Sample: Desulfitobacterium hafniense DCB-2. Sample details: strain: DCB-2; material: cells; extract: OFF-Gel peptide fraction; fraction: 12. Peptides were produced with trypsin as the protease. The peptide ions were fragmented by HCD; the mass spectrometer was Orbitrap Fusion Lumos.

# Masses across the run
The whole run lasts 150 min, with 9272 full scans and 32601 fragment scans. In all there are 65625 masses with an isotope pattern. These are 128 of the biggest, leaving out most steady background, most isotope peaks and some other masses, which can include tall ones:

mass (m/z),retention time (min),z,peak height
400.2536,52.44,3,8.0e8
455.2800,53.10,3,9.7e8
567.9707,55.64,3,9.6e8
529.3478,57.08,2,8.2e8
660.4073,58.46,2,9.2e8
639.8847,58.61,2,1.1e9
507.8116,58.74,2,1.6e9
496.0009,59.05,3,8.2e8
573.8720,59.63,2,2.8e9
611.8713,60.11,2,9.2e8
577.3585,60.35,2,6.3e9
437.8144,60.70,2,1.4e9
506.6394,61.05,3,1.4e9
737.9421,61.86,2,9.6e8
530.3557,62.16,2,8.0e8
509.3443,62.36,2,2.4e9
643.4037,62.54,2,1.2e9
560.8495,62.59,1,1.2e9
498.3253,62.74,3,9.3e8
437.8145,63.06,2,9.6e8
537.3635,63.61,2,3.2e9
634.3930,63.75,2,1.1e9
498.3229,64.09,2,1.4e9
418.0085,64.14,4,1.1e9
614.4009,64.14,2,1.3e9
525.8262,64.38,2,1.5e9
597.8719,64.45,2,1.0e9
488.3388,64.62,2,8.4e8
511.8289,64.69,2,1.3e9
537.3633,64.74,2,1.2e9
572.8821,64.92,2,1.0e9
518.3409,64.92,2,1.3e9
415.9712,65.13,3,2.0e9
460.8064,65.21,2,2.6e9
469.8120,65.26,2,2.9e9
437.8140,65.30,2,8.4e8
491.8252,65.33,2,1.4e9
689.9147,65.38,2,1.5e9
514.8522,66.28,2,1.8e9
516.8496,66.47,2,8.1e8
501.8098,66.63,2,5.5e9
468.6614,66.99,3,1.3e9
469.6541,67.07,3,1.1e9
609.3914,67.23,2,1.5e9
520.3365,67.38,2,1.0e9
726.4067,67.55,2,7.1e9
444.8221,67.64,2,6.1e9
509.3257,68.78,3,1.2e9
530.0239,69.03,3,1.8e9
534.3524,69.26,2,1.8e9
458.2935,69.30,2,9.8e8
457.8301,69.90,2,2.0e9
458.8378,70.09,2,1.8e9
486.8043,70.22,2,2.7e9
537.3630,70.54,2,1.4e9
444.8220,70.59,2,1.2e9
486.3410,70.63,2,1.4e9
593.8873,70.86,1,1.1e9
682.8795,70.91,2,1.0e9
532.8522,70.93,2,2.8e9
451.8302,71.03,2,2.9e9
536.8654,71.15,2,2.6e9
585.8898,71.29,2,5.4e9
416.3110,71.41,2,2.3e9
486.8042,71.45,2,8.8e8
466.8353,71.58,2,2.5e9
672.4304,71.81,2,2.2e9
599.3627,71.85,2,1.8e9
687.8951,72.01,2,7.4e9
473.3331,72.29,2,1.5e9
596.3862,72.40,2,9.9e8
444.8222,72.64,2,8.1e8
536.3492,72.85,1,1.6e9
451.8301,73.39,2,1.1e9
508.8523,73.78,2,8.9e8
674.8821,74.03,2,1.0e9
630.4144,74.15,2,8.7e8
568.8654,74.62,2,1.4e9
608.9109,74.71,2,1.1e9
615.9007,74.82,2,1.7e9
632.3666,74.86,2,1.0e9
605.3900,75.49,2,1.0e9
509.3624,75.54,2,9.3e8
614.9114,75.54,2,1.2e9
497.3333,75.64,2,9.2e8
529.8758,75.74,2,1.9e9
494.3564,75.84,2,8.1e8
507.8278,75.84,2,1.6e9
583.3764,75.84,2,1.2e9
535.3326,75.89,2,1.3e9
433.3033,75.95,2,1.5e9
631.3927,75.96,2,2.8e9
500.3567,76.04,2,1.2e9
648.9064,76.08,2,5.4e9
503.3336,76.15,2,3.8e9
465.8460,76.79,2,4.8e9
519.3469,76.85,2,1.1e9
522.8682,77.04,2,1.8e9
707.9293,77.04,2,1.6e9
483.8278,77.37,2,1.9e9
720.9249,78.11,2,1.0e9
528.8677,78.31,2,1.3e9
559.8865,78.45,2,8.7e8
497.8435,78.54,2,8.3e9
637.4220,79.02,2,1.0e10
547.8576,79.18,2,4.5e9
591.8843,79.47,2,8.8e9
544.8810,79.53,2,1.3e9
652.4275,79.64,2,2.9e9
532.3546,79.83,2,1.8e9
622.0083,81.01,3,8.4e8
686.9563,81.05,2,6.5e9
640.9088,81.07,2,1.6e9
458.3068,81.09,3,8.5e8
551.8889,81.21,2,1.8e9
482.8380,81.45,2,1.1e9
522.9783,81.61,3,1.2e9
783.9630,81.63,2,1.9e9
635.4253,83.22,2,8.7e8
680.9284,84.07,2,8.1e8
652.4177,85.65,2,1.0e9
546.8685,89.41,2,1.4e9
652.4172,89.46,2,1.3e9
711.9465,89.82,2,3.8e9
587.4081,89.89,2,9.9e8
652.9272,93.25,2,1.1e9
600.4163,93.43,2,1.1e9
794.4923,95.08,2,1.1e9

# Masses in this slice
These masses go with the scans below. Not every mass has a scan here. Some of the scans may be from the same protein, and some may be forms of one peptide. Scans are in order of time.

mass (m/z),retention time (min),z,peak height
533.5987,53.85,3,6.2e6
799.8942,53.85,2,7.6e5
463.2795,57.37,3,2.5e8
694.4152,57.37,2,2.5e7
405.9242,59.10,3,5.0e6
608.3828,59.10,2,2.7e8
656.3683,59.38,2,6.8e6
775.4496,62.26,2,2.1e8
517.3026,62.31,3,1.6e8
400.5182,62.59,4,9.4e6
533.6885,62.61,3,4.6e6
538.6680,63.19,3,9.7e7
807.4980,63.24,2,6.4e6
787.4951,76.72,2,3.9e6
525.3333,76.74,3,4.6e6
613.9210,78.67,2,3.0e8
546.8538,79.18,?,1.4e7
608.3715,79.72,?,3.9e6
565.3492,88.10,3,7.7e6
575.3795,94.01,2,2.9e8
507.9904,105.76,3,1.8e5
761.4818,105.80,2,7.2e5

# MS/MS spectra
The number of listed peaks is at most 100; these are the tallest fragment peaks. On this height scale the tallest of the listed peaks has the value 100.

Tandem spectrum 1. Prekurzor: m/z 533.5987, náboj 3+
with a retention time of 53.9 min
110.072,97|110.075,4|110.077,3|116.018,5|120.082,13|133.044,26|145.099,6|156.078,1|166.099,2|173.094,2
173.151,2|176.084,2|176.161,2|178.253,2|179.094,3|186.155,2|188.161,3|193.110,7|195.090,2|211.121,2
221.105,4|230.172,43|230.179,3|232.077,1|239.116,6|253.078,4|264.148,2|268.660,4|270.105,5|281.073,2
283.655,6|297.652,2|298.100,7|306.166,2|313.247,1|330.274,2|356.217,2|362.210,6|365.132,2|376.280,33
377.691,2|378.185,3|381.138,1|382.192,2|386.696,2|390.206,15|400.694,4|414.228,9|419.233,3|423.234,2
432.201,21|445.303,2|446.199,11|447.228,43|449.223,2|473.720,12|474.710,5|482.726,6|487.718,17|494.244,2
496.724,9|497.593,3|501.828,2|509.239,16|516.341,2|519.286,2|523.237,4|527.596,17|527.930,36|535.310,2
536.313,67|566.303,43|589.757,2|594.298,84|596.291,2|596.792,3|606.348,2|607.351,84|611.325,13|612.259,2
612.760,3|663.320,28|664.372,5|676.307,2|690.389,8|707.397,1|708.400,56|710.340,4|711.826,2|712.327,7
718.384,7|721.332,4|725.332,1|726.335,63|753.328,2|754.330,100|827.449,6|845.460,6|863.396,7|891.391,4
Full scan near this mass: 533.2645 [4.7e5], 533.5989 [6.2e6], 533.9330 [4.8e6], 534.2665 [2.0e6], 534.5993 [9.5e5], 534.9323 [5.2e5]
Peak identities: 376.280: y(1), 536.313: y(2), 268.660: y(2)^2+, 607.351: y(3), 708.400: y(4), 845.460: y(5), 423.234: y(5)^2+, 390.206: b(1), 447.228: b(2), 594.298: b(3), 754.330: b(4), 891.391: b(5), 446.199: b(5)^2+, 496.724: b(6)^2+, 612.259: b(8)^2+, 519.286: y(2)-NH3, 690.389: y(4)-H2O, 827.449: y(5)-H2O, 414.228: y(5)-H2O^2+, 494.244: y(6)-H2O^2+, 596.291: y(8)-H2O^2+, 487.718: b(6)-H2O^2+, 523.237: b(7)-H2O^2+, 362.210: a(1), 419.233: a(2), 566.303: a(3), 726.335: a(4), 863.396: a(5), 527.596: p-H2O^3+, 145.099: int TA-CO, 173.094: int TA, 211.121: int HT-CO, 221.105: int HT-H2O, 232.077: int AC(+57.02), 239.116: int HT, 270.105: int C(+57.02)H-CO, 298.100: int C(+57.02)H, 365.132: int GFC(+57.02), 110.072: immonium H, 120.082: immonium F, 133.044: immonium C(cam), 230.172: cleaved tag, 596.792: y(8)-H2O^2+ 13C, 612.760: b(8)^2+ 13C
Interpretation: (+229.16)-C(+57.02)GFC(+57.02)HTAC(+57.02)K(+229.16) (99%)

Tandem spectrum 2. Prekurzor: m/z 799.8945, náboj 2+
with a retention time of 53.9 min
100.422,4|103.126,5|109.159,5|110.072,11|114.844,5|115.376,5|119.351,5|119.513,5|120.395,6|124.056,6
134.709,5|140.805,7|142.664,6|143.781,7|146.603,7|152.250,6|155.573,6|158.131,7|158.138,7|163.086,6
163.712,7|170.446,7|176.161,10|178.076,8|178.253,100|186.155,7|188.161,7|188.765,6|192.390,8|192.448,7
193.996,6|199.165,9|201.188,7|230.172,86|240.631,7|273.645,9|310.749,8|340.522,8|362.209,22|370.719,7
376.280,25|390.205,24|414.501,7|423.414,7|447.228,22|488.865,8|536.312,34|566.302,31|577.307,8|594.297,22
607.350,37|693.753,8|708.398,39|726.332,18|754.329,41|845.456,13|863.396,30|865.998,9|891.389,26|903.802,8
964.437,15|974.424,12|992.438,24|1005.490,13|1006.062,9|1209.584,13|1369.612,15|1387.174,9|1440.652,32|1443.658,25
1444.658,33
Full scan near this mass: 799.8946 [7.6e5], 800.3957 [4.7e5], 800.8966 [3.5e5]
The same neutral mass as scan 1, at another charge and at about the same time. Recurring here: that scan's b(3), b(4), b(5), y(1), y(2), y(3), y(4) and y(5).
Peak identities: 376.280: y(1), 536.312: y(2), 607.350: y(3), 708.398: y(4), 845.456: y(5), 1005.490: y(6), 1209.584: y(8), 390.205: b(1), 447.228: b(2), 594.297: b(3), 754.329: b(4), 891.389: b(5), 992.438: b(6), 974.424: b(6)-H2O, 362.209: a(1), 566.302: a(3), 726.332: a(4), 863.396: a(5), 964.437: a(6), 110.072: immonium H, 230.172: cleaved tag
Interpretation: (+229.16)-C(+57.02)GFC(+57.02)HTAC(+57.02)K(+229.16) (99%)

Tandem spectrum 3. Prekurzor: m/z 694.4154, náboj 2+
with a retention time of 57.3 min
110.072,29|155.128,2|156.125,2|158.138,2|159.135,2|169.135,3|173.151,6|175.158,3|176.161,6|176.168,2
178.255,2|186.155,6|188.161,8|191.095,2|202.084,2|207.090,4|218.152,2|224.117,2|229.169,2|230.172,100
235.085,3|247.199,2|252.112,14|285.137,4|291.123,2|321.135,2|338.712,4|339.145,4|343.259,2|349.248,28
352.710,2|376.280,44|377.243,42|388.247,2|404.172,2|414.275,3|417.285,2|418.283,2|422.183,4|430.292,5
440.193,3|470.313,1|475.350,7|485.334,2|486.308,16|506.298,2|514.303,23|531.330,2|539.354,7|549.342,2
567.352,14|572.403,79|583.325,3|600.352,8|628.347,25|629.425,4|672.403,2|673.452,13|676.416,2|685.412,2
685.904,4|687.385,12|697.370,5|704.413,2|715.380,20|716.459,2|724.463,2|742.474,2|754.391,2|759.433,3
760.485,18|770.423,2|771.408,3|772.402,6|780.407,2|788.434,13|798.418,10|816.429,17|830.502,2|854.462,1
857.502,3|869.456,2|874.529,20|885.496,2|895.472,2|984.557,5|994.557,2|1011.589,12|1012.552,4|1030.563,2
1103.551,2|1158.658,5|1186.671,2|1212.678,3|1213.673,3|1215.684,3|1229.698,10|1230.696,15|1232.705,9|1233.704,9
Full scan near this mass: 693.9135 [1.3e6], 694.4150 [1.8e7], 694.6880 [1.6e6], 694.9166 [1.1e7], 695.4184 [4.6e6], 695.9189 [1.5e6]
Peak identities: 376.280: y(1), 475.350: y(2), 572.403: y(3), 673.452: y(4), 760.485: y(5), 874.529: y(6), 1011.589: y(7), 506.298: y(7)^2+, 377.243: b(1), 514.303: b(2), 628.347: b(3), 715.380: b(4), 816.429: b(5), 1012.552: b(7), 742.474: y(5)-H2O, 857.502: y(6)-NH3, 994.557: y(7)-NH3, 697.370: b(4)-H2O, 798.418: b(5)-H2O, 895.472: b(6)-H2O, 349.248: a(1), 486.308: a(2), 600.352: a(3), 687.385: a(4), 788.434: a(5), 984.557: a(7), 685.412: p-H2O^2+, 685.904: p-NH3^2+, 202.084: int NS, 224.117: int HN-CO, 252.112: int HN, 321.135: int HNS-H2O, 339.145: int HNS, 440.193: int HNST, 110.072: immonium H, 230.172: cleaved tag
Interpretation: (+229.16)-FHNSTPVK(+229.16) (99%)

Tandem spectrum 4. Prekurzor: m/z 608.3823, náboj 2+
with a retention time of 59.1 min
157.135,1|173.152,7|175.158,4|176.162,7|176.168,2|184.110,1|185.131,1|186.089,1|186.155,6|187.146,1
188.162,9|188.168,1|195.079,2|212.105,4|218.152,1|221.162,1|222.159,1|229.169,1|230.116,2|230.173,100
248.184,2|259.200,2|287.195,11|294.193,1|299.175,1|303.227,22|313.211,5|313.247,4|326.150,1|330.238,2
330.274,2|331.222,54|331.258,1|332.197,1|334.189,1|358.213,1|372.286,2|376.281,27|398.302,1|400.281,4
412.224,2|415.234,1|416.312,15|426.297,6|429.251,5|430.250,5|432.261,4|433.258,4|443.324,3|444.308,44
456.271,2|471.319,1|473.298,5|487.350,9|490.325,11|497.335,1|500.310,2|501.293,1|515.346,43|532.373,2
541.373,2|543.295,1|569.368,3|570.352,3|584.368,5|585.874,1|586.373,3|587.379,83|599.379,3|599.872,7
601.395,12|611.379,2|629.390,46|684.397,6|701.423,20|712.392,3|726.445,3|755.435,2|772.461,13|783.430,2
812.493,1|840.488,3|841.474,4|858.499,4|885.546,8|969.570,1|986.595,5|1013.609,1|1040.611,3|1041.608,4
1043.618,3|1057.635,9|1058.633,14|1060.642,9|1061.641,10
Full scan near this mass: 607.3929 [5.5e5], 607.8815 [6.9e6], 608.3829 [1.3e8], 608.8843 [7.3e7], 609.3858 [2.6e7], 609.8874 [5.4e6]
Peak identities: 376.281: y(1), 490.325: y(2), 587.379: y(3), 701.423: y(4), 772.461: y(5), 885.546: y(6), 331.222: b(1), 444.308: b(2), 515.346: b(3), 629.390: b(4), 726.445: b(5), 840.488: b(6), 473.298: y(2)-NH3, 569.368: y(3)-H2O, 570.352: y(3)-NH3, 684.397: y(4)-NH3, 755.435: y(5)-NH3, 426.297: b(2)-H2O, 497.335: b(3)-H2O, 611.379: b(4)-H2O, 303.227: a(1), 416.312: a(2), 487.350: a(3), 601.395: a(4), 812.493: a(6), 599.379: p-H2O^2+, 599.872: p-NH3^2+, 157.135: int LA-CO, 184.110: int NP-CO, 185.131: int LA, 186.089: int AN, 212.105: int NP, 299.175: int LAN, 326.150: int NPN, 230.173: cleaved tag
Interpretation: (+229.16)-TLANPNK(+229.16) (99%)

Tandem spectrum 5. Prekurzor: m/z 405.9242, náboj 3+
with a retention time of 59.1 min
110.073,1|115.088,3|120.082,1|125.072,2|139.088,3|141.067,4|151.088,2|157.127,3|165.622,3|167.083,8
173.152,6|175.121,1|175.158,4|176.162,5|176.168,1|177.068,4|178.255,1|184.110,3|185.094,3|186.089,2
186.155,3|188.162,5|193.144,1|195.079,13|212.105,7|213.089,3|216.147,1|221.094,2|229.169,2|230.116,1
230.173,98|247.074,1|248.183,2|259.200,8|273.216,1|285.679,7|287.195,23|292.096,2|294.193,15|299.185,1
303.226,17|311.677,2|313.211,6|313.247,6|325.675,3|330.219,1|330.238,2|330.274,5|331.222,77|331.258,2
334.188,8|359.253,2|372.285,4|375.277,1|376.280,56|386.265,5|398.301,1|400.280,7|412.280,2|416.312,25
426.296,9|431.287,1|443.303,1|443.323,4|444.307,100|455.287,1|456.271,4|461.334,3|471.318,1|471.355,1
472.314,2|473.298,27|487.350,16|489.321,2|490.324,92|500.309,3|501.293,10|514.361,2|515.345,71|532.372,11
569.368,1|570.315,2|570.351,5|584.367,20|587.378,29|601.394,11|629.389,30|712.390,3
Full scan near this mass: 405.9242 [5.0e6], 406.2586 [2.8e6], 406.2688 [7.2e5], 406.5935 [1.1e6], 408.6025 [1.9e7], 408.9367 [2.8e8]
Same neutral mass as scan 4, at another charge and at about the same time. The peaks in common include that scan's b(1), b(2), b(3), b(4), y(1), y(2) and y(3).
Peak identities: 376.280: y(1), 490.324: y(2), 587.378: y(3), 294.193: y(3)^2+, 331.222: b(1), 444.307: b(2), 515.345: b(3), 629.389: b(4), 359.253: y(1)-NH3, 472.314: y(2)-H2O, 473.298: y(2)-NH3, 569.368: y(3)-H2O, 570.351: y(3)-NH3, 285.679: y(3)-NH3^2+, 426.296: b(2)-H2O, 303.226: a(1), 416.312: a(2), 487.350: a(3), 601.394: a(4), 184.110: int NP-CO, 186.089: int AN, 212.105: int NP, 230.173: cleaved tag
Interpretation: (+229.16)-TLANPNK(+229.16) (99%)

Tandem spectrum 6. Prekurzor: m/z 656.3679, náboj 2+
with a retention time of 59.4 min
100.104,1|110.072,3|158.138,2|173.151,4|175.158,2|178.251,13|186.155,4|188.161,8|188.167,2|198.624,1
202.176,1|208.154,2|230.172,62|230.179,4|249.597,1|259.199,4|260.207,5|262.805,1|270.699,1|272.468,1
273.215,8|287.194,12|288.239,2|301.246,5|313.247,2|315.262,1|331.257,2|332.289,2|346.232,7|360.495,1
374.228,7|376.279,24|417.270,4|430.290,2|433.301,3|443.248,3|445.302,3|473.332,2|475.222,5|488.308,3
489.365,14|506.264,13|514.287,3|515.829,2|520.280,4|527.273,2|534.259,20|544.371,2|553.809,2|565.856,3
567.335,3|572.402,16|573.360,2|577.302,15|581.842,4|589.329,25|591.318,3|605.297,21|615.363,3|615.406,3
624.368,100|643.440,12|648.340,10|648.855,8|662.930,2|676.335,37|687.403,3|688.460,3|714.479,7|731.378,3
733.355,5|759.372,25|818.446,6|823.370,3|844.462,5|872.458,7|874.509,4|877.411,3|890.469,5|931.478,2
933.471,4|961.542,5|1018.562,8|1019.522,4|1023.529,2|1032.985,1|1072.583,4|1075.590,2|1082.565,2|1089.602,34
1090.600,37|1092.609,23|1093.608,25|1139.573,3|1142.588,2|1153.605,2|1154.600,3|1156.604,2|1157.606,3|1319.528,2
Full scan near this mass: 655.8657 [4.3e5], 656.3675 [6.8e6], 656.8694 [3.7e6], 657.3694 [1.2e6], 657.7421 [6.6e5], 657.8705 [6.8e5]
Peak identities: 376.279: y(1), 489.365: y(2), 287.194: b(1), 374.228: b(2), 534.259: b(3), 605.297: b(4), 676.335: b(5), 823.370: b(6), 572.402: y(3)-CH4SO, 643.440: y(4)-CH4SO, 714.479: y(5)-CH4SO, 874.509: y(6)-CH4SO, 961.542: y(7)-CH4SO, 759.372: b(6)-CH4SO, 872.458: b(7)-CH4SO, 259.199: a(1), 346.232: a(2), 506.264: a(3), 577.302: a(4), 648.340: a(5), 624.368: p-CH4SO^2+, 230.172: cleaved tag
Interpretation: (+229.16)-GSC(+57.02)AAM(+15.99)LK(+229.16) (99%)

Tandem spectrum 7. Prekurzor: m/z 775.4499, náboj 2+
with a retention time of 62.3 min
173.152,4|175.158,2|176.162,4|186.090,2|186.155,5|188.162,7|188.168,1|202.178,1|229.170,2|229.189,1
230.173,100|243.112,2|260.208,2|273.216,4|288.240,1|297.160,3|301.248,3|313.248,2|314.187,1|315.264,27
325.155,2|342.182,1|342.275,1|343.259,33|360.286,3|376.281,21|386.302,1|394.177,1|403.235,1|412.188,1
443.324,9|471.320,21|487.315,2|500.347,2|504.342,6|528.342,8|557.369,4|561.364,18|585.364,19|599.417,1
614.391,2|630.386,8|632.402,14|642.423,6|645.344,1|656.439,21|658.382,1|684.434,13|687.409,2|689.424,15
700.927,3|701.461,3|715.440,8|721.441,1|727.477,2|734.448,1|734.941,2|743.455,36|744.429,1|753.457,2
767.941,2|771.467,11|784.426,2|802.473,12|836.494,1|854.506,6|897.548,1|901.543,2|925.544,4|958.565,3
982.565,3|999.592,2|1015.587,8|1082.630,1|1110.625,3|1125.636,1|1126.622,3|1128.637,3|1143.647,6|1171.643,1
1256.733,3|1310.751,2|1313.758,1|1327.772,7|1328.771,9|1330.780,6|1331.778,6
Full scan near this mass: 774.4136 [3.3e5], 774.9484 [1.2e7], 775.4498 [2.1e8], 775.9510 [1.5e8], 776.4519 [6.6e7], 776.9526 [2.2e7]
Peak identities: 376.281: y(1), 504.342: y(2), 561.364: y(3), 632.402: y(4), 343.259: b(1), 471.320: b(2), 528.342: b(3), 585.364: b(4), 684.434: b(5), 771.467: b(6), 487.315: y(2)-NH3, 614.391: y(4)-H2O, 715.440: y(5)-CH4SO, 802.473: y(6)-CH4SO, 901.543: y(7)-CH4SO, 958.565: y(8)-CH4SO, 1015.587: y(9)-CH4SO, 1143.647: y(10)-CH4SO, 753.457: b(6)-H2O, 854.506: b(7)-CH4SO, 925.544: b(8)-CH4SO, 982.565: b(9)-CH4SO, 1110.625: b(10)-CH4SO, 315.264: a(1), 443.324: a(2), 500.347: a(3), 557.369: a(4), 656.439: a(5), 743.455: p-CH4SO^2+, 243.112: int QGG, 342.182: int QGGV, 230.173: cleaved tag
Interpretation: (+229.16)-LQGGVSM(+15.99)AGQK(+229.16) (99%)

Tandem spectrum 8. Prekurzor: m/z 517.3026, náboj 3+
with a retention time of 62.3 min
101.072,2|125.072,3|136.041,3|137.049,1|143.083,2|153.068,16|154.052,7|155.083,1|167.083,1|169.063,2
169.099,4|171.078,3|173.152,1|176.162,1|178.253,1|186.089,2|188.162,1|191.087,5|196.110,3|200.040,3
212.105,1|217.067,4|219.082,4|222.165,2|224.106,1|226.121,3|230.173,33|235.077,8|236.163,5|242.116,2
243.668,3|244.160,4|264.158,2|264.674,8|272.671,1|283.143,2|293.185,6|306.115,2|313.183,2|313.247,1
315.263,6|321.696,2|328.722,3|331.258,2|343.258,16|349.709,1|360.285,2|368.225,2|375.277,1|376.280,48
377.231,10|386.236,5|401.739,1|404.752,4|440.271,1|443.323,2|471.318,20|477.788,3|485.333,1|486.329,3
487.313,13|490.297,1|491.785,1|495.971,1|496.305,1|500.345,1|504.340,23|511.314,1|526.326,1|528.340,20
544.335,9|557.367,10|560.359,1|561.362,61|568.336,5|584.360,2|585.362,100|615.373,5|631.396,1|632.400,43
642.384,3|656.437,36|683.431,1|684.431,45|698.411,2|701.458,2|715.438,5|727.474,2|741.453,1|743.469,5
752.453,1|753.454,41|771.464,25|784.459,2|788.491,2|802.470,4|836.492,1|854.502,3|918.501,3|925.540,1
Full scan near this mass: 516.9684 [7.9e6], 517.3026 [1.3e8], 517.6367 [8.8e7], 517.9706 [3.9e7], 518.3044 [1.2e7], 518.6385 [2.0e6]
Same neutral mass as scan 7, at another charge and at about the same time. Recurring here: scan 7's b(3), b(4), b(5), b(6), y(1), y(2), y(3) and y(4).
Peak identities: 376.280: y(1), 504.340: y(2), 561.362: y(3), 632.400: y(4), 343.258: b(1), 471.318: b(2), 528.340: b(3), 585.362: b(4), 684.431: b(5), 771.464: b(6), 918.501: b(7), 486.329: y(2)-H2O, 487.313: y(2)-NH3, 244.160: y(2)-NH3^2+, 544.335: y(3)-NH3, 272.671: y(3)-NH3^2+, 615.373: y(4)-NH3, 715.438: y(5)-CH4SO, 802.470: y(6)-CH4SO, 511.314: b(3)-NH3, 568.336: b(4)-NH3, 753.454: b(6)-H2O, 854.502: b(7)-CH4SO, 925.540: b(8)-CH4SO, 315.263: a(1), 443.323: a(2), 500.345: a(3), 557.367: a(4), 656.437: a(5), 743.469: a(6), 495.971: p-CH4SO^3+, 186.089: int QG, 191.087: int M(+15.99)A-CO, 217.067: int SM(+15.99)-H2O, 219.082: int M(+15.99)A, 235.077: int SM(+15.99), 306.115: int SM(+15.99)A, 101.072: immonium Q, 230.173: cleaved tag, 496.305: p-CH4SO^3+ 13C
Interpretation: (+229.16)-LQGGVSM(+15.99)AGQK(+229.16) (99%)

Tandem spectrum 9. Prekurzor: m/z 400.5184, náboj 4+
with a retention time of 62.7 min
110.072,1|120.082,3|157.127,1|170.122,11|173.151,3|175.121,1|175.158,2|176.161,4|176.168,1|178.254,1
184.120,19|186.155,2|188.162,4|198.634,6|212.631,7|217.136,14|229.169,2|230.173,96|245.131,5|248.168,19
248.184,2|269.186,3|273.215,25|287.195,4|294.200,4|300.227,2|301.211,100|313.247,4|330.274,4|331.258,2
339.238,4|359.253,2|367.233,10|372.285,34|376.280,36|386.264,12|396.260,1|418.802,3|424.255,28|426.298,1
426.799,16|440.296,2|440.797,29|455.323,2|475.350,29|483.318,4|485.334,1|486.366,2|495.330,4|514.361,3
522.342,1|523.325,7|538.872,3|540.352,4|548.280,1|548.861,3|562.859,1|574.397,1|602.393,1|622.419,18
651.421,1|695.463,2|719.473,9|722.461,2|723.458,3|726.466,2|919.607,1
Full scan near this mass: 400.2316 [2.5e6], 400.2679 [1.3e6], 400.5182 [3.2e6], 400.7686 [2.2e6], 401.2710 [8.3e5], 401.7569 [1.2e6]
Peak identities: 376.280: y(1), 475.350: y(2), 622.419: y(3), 719.473: y(4), 538.872: y(5)^2+, 367.233: b(1), 184.120: b(1)^2+, 424.255: b(2), 212.631: b(2)^2+, 523.325: b(3), 440.797: b(4)^2+, 294.200: b(4)^3+, 562.859: b(6)^2+, 359.253: y(1)-NH3, 339.238: a(1), 495.330: a(3), 396.260: p-NH3^4+, 514.361: int GVK(+229.16), 602.393: int K(+229.16)PF, 110.072: immonium H, 120.082: immonium F, 230.173: cleaved tag
Interpretation: (+229.16)-HGVK(+229.16)PFVK(+229.16) (99%)

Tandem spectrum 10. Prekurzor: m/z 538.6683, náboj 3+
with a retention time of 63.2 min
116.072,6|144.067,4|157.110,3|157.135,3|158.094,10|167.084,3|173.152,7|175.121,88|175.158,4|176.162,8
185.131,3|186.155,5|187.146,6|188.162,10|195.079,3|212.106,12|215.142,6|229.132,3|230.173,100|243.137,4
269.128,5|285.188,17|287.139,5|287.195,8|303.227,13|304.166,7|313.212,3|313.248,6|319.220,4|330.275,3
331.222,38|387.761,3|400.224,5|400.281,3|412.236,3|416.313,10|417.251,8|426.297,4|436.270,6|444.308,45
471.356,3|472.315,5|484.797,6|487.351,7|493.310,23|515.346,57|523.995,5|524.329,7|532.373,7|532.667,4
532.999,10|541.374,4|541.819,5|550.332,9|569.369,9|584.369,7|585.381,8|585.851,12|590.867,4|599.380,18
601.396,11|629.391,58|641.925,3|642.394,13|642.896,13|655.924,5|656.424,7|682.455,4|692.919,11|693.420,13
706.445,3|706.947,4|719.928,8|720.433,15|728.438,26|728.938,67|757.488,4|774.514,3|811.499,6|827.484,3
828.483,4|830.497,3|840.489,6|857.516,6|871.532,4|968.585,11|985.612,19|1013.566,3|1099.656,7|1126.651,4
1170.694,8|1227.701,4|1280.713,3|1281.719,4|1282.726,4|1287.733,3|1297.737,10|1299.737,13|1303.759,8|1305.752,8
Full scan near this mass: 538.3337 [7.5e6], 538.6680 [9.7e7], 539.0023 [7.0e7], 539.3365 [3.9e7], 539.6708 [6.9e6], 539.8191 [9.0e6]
Against scan 5, this peptide measures about 398.23 Da heavier. Shared peaks include scan 5's b(1), b(2), b(3) and b(4). Shifted by that mass, divided by the ion's charge: that scan's y(1) to 774.514 (y(4) here), y(3) to 985.612 (y(6) here), y(3)^2+ to 493.310 (y(6)^2+ here).
Peak identities: 175.121: y(1), 304.166: y(2), 417.251: y(3), 774.514: y(4), 387.761: y(4)^2+, 985.612: y(6), 493.310: y(6)^2+, 1099.656: y(7), 550.332: y(7)^2+, 1170.694: y(8), 585.851: y(8)^2+, 642.394: y(9)^2+, 331.222: b(1), 444.308: b(2), 515.346: b(3), 629.391: b(4), 840.489: b(6), 599.380: b(7)^2+, 655.924: b(8)^2+, 157.110: y(1)-H2O, 158.094: y(1)-NH3, 287.139: y(2)-NH3, 400.224: y(3)-NH3, 757.488: y(4)-NH3, 871.532: y(5)-NH3, 436.270: y(5)-NH3^2+, 968.585: y(6)-NH3, 484.797: y(6)-NH3^2+, 541.819: y(7)-NH3^2+, 426.297: b(2)-H2O, 590.867: b(7)-NH3^2+, 303.227: a(1), 416.313: a(2), 487.351: a(3), 601.396: a(4), 532.667: p-H2O^3+, 532.999: p-NH3^3+, 157.135: int LA-CO, 185.131: int LA, 212.106: int NP, 215.142: int LE-CO, 243.137: int LE, 471.356: int K(+229.16)L, 472.315: int NK(+229.16), 569.369: int PNK(+229.16), 682.455: int PNK(+229.16)L, 811.499: int PNK(+229.16)LE, 230.173: cleaved tag, 642.896: y(9)^2+ 13C, 656.424: b(8)^2+ 13C
Interpretation: (+229.16)-TLANPNK(+229.16)LER (99%)

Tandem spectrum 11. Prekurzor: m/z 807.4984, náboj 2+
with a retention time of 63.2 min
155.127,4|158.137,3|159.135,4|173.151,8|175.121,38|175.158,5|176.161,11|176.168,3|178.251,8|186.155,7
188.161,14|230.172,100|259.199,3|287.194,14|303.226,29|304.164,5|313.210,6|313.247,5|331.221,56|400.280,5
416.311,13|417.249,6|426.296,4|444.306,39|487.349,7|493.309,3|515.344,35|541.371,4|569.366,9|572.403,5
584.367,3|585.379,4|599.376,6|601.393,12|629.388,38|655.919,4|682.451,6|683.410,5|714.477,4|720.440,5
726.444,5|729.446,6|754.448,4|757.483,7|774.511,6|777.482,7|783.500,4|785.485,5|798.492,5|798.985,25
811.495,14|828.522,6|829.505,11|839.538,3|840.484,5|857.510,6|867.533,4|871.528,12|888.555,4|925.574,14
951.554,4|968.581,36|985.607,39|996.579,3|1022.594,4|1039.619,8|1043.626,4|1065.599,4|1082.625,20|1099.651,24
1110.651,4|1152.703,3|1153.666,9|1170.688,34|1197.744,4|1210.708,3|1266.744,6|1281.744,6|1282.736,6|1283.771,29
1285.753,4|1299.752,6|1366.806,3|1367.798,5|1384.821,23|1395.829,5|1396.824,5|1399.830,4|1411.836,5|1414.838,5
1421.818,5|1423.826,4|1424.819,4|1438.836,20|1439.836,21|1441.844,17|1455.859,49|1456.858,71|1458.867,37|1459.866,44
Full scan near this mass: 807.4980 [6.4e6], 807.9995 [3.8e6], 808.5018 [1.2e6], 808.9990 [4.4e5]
The same neutral mass as scan 10, in a different charge state and at about the same time. Shared peaks include that scan's y(1), y(2), y(3), y(4), y(6), y(6)^2+, y(7) and y(8).
Peak identities: 175.121: y(1), 304.164: y(2), 417.249: y(3), 774.511: y(4), 888.555: y(5), 985.607: y(6), 493.309: y(6)^2+, 1099.651: y(7), 1170.688: y(8), 1283.771: y(9), 331.221: b(1), 444.306: b(2), 515.344: b(3), 629.388: b(4), 726.444: b(5), 840.484: b(6), 1197.744: b(7), 599.376: b(7)^2+, 655.919: b(8)^2+, 720.440: b(9)^2+, 757.483: y(4)-NH3, 871.528: y(5)-NH3, 968.581: y(6)-NH3, 1082.625: y(7)-NH3, 1153.666: y(8)-NH3, 1266.744: y(9)-NH3, 426.296: b(2)-H2O, 303.226: a(1), 416.311: a(2), 487.349: a(3), 601.393: a(4), 798.492: p-H2O^2+, 798.985: p-NH3^2+, 569.366: int PNK(+229.16), 682.451: int PNK(+229.16)L, 683.410: int NPNK(+229.16), 811.495: int PNK(+229.16)LE, 230.172: cleaved tag
Interpretation: (+229.16)-TLANPNK(+229.16)LER (99%)

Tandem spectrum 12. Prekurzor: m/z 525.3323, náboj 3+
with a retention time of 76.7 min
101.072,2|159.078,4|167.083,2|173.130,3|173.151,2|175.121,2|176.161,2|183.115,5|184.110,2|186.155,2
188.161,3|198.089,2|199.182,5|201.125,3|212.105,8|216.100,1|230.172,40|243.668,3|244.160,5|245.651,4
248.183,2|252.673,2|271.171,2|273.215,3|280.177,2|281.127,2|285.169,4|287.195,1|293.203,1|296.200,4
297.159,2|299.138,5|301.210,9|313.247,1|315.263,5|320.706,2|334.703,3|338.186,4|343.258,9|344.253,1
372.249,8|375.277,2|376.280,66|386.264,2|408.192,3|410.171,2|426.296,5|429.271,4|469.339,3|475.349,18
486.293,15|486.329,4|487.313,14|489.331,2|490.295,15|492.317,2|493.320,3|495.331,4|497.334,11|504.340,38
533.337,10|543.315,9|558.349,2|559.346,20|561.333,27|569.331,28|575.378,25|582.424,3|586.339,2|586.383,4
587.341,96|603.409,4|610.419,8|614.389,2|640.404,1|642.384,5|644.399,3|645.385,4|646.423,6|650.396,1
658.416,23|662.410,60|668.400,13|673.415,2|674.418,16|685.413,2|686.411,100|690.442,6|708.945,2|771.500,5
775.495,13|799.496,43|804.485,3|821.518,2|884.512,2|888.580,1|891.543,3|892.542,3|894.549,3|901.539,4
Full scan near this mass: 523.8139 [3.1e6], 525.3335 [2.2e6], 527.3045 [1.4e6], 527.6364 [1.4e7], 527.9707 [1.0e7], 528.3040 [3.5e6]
Peak identities: 376.280: y(1), 504.340: y(2), 252.673: y(2)^2+, 575.378: y(3), 662.410: y(4), 775.495: y(5), 888.580: y(6), 301.210: b(1), 372.249: b(2), 429.271: b(3), 486.293: b(4), 587.341: b(5), 686.411: b(6), 799.496: b(7), 486.329: y(2)-H2O, 487.313: y(2)-NH3, 244.160: y(2)-NH3^2+, 558.349: y(3)-NH3, 644.399: y(4)-H2O, 645.385: y(4)-NH3, 569.331: b(5)-H2O, 668.400: b(6)-H2O, 273.215: a(1), 344.253: a(2), 559.346: a(5), 658.416: a(6), 771.500: a(7), 159.078: int GT, 173.130: int TV-CO, 183.115: int TV-H2O, 198.089: int GGT-H2O, 201.125: int TV, 216.100: int GGT, 101.072: immonium Q, 230.172: cleaved tag
Interpretation: (+229.16)-AAGGTVLISAQK(+229.16) (99%)

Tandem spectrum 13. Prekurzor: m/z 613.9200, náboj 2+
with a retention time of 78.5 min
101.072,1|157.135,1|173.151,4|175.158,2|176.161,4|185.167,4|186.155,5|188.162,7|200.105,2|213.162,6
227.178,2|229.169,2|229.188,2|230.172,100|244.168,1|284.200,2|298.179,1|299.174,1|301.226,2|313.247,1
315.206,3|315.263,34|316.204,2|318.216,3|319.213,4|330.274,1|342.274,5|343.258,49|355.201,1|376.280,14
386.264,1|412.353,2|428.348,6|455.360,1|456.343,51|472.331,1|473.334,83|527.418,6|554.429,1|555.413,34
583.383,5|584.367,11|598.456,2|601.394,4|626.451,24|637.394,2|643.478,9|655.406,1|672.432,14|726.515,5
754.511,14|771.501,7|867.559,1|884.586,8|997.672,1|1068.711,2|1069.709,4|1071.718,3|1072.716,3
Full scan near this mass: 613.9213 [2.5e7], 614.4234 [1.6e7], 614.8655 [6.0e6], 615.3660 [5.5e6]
Peak identities: 376.280: y(1), 473.334: y(2), 601.394: y(3), 672.432: y(4), 771.501: y(5), 884.586: y(6), 343.258: b(1), 456.343: b(2), 555.413: b(3), 626.451: b(4), 754.511: b(5), 583.383: y(3)-H2O, 584.367: y(3)-NH3, 655.406: y(4)-NH3, 867.559: y(6)-NH3, 315.263: a(1), 428.348: a(2), 527.418: a(3), 598.456: a(4), 726.515: a(5), 185.167: int LV-CO, 200.105: int AQ, 213.162: int LV, 284.200: int LVA, 299.174: int VAQ, 101.072: immonium Q, 230.172: cleaved tag
Interpretation: (+229.16)-ILVAQPK(+229.16) (99%)

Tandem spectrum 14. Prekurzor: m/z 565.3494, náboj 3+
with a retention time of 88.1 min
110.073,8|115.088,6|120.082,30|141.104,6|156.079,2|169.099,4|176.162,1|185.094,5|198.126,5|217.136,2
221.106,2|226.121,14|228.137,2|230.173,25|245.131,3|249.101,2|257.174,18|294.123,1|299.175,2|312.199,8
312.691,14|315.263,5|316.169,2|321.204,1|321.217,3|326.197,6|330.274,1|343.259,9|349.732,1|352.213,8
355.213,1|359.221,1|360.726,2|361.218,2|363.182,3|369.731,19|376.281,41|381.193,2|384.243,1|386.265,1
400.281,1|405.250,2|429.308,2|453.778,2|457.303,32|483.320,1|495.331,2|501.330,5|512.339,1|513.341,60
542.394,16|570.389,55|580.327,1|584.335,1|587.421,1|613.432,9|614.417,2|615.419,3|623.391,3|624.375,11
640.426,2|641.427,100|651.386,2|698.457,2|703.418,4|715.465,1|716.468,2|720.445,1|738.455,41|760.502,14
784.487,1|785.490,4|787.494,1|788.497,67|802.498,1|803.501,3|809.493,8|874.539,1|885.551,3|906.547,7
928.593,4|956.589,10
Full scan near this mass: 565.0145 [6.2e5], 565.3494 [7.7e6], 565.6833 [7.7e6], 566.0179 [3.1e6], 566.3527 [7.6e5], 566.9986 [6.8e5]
Peak identities: 376.281: y(1), 513.341: y(2), 257.174: y(2)^2+, 321.204: y(3)^2+, 738.455: y(4), 369.731: y(4)^2+, 809.493: y(5), 405.250: y(5)^2+, 906.547: y(6), 453.778: y(6)^2+, 343.259: b(1), 457.303: b(2), 570.389: b(3), 641.427: b(4), 788.497: b(5), 885.551: b(6), 956.589: b(7), 495.331: y(2)-H2O, 623.391: y(3)-H2O, 624.375: y(3)-NH3, 312.691: y(3)-NH3^2+, 720.445: y(4)-H2O, 361.218: y(4)-NH3^2+, 315.263: a(1), 429.308: a(2), 542.394: a(3), 613.432: a(4), 760.502: a(5), 928.593: a(7), 141.104: int PA-CO, 169.099: int PA, 198.126: int PQ-CO, 217.136: int FP-CO, 226.121: int PQ, 228.137: int NL, 245.131: int FP, 299.175: int NLA, 316.169: int AFP, 363.182: int PQH, 110.073: immonium H, 120.082: immonium F, 230.173: cleaved tag
Interpretation: (+229.16)-INLAFPAPQHK(+229.16) (99%)

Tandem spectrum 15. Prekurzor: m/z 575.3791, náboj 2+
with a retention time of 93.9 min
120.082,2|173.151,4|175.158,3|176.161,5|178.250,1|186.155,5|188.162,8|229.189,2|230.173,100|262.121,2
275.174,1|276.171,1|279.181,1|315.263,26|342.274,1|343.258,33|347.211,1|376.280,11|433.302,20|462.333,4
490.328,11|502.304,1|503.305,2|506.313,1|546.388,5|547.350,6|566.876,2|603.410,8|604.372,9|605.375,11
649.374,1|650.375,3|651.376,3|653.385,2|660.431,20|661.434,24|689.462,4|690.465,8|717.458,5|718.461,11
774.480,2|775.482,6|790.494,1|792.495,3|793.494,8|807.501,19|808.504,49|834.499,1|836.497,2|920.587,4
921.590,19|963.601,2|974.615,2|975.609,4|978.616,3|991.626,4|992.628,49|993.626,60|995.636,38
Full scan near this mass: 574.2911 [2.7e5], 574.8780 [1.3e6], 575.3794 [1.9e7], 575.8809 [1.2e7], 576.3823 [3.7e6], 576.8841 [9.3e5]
Peak identities: 376.280: y(1), 433.302: y(2), 546.388: y(3), 603.410: y(4), 660.431: y(5), 807.501: y(6), 343.258: b(1), 490.328: b(2), 547.350: b(3), 604.372: b(4), 717.458: b(5), 774.480: b(6), 315.263: a(1), 462.333: a(2), 689.462: a(5), 262.121: int FGG, 120.082: immonium F, 230.173: cleaved tag
Interpretation: (+229.16)-LFGGLGK(+229.16) (99%)

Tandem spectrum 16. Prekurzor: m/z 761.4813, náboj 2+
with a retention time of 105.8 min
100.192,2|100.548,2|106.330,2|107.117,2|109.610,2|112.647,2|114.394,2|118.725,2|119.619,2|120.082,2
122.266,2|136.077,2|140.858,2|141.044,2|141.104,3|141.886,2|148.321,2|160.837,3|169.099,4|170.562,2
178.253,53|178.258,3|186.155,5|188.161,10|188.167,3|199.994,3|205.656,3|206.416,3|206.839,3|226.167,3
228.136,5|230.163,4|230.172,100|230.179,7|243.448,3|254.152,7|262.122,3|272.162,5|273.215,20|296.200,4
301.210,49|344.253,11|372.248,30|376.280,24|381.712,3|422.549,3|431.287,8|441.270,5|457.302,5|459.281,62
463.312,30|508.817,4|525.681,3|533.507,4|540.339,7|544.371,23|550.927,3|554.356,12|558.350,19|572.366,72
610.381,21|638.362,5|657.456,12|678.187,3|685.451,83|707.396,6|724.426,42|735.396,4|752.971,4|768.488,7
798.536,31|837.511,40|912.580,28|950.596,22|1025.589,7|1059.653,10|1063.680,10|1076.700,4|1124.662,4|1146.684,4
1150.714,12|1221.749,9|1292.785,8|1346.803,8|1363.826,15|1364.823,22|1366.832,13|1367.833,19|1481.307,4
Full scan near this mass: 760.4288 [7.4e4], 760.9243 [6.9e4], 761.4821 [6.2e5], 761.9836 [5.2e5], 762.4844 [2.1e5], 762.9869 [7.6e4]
Peak identities: 376.280: y(1), 463.312: y(2), 610.381: y(3), 724.426: y(4), 837.511: y(5), 950.596: y(6), 1063.680: y(7), 1150.714: y(8), 1221.749: y(9), 301.210: b(1), 372.248: b(2), 459.281: b(3), 572.366: b(4), 685.451: b(5), 798.536: b(6), 912.580: b(7), 1059.653: b(8), 1146.684: b(9), 707.396: y(4)-NH3, 441.270: b(3)-H2O, 554.356: b(4)-H2O, 273.215: a(1), 344.253: a(2), 431.287: a(3), 544.371: a(4), 657.456: a(5), 752.971: p-NH3^2+, 228.136: int IN, 254.152: int ASL-H2O, 262.122: int NF, 272.162: int ASL, 120.082: immonium F, 230.172: cleaved tag
Interpretation: (+229.16)-AASLLINFSK(+229.16) (99%)

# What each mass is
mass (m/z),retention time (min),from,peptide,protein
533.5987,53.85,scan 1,(+229.16)-C(+57.02)GFC(+57.02)HTAC(+57.02)K(+229.16),Glycolate oxidase iron-sulfur subunit (B8FVI7)
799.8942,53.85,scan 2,(+229.16)-C(+57.02)GFC(+57.02)HTAC(+57.02)K(+229.16),Glycolate oxidase iron-sulfur subunit (B8FVI7)
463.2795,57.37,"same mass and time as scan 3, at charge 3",(+229.16)-FHNSTPVK(+229.16),Glycolate oxidase iron-sulfur subunit (B8FVI7)
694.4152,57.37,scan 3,(+229.16)-FHNSTPVK(+229.16),Glycolate oxidase iron-sulfur subunit (B8FVI7)
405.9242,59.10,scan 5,(+229.16)-TLANPNK(+229.16),Glycolate oxidase iron-sulfur subunit (B8FVI7)
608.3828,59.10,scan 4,(+229.16)-TLANPNK(+229.16),Glycolate oxidase iron-sulfur subunit (B8FVI7)
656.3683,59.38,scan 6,(+229.16)-GSC(+57.02)AAM(+15.99)LK(+229.16),Glycolate oxidase iron-sulfur subunit (B8FVI7)
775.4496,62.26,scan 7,(+229.16)-LQGGVSM(+15.99)AGQK(+229.16),Glycolate oxidase iron-sulfur subunit (B8FVI7)
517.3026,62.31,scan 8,(+229.16)-LQGGVSM(+15.99)AGQK(+229.16),Glycolate oxidase iron-sulfur subunit (B8FVI7)
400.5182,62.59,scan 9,(+229.16)-HGVK(+229.16)PFVK(+229.16),Glycolate oxidase iron-sulfur subunit (B8FVI7)
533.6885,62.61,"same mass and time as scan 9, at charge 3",(+229.16)-HGVK(+229.16)PFVK(+229.16),Glycolate oxidase iron-sulfur subunit (B8FVI7)
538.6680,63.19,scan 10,(+229.16)-TLANPNK(+229.16)LER,Glycolate oxidase iron-sulfur subunit (B8FVI7)
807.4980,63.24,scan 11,(+229.16)-TLANPNK(+229.16)LER,Glycolate oxidase iron-sulfur subunit (B8FVI7)
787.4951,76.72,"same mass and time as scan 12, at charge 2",(+229.16)-AAGGTVLISAQK(+229.16),"Signal transduction histidine kinase, LytS (B8FU66)"
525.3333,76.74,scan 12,(+229.16)-AAGGTVLISAQK(+229.16),"Signal transduction histidine kinase, LytS (B8FU66)"
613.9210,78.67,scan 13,(+229.16)-ILVAQPK(+229.16),Glycolate oxidase iron-sulfur subunit (B8FVI7)
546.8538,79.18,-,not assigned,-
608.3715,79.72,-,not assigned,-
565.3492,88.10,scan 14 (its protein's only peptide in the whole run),(+229.16)-INLAFPAPQHK(+229.16),Aldo/keto reductase (B8FYJ3) (rests on one peptide)
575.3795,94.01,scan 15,(+229.16)-LFGGLGK(+229.16),Glycolate oxidase iron-sulfur subunit (B8FVI7)
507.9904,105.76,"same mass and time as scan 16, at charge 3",(+229.16)-AASLLINFSK(+229.16),"Signal transduction histidine kinase, LytS (B8FU66)"
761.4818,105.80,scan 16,(+229.16)-AASLLINFSK(+229.16),"Signal transduction histidine kinase, LytS (B8FU66)"

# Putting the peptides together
- Scans 1, 2, 3, 4, 5, 6, 7, 8, 9, 10, 11, 13 and 15: 9 peptides of Glycolate oxidase iron-sulfur subunit (Dhaf_4384, B8FVI7). These scans cover residues 17-25, 96-103, 109-118, 122-128, 163-169, 248-255, 296-303 and 388-398 of its 414 residues.
- Scans 12 and 16: 2 peptides of Signal transduction histidine kinase, LytS (Dhaf_2452, B8FU66). These scans cover residues 241-250 and 325-336 of its 408 residues.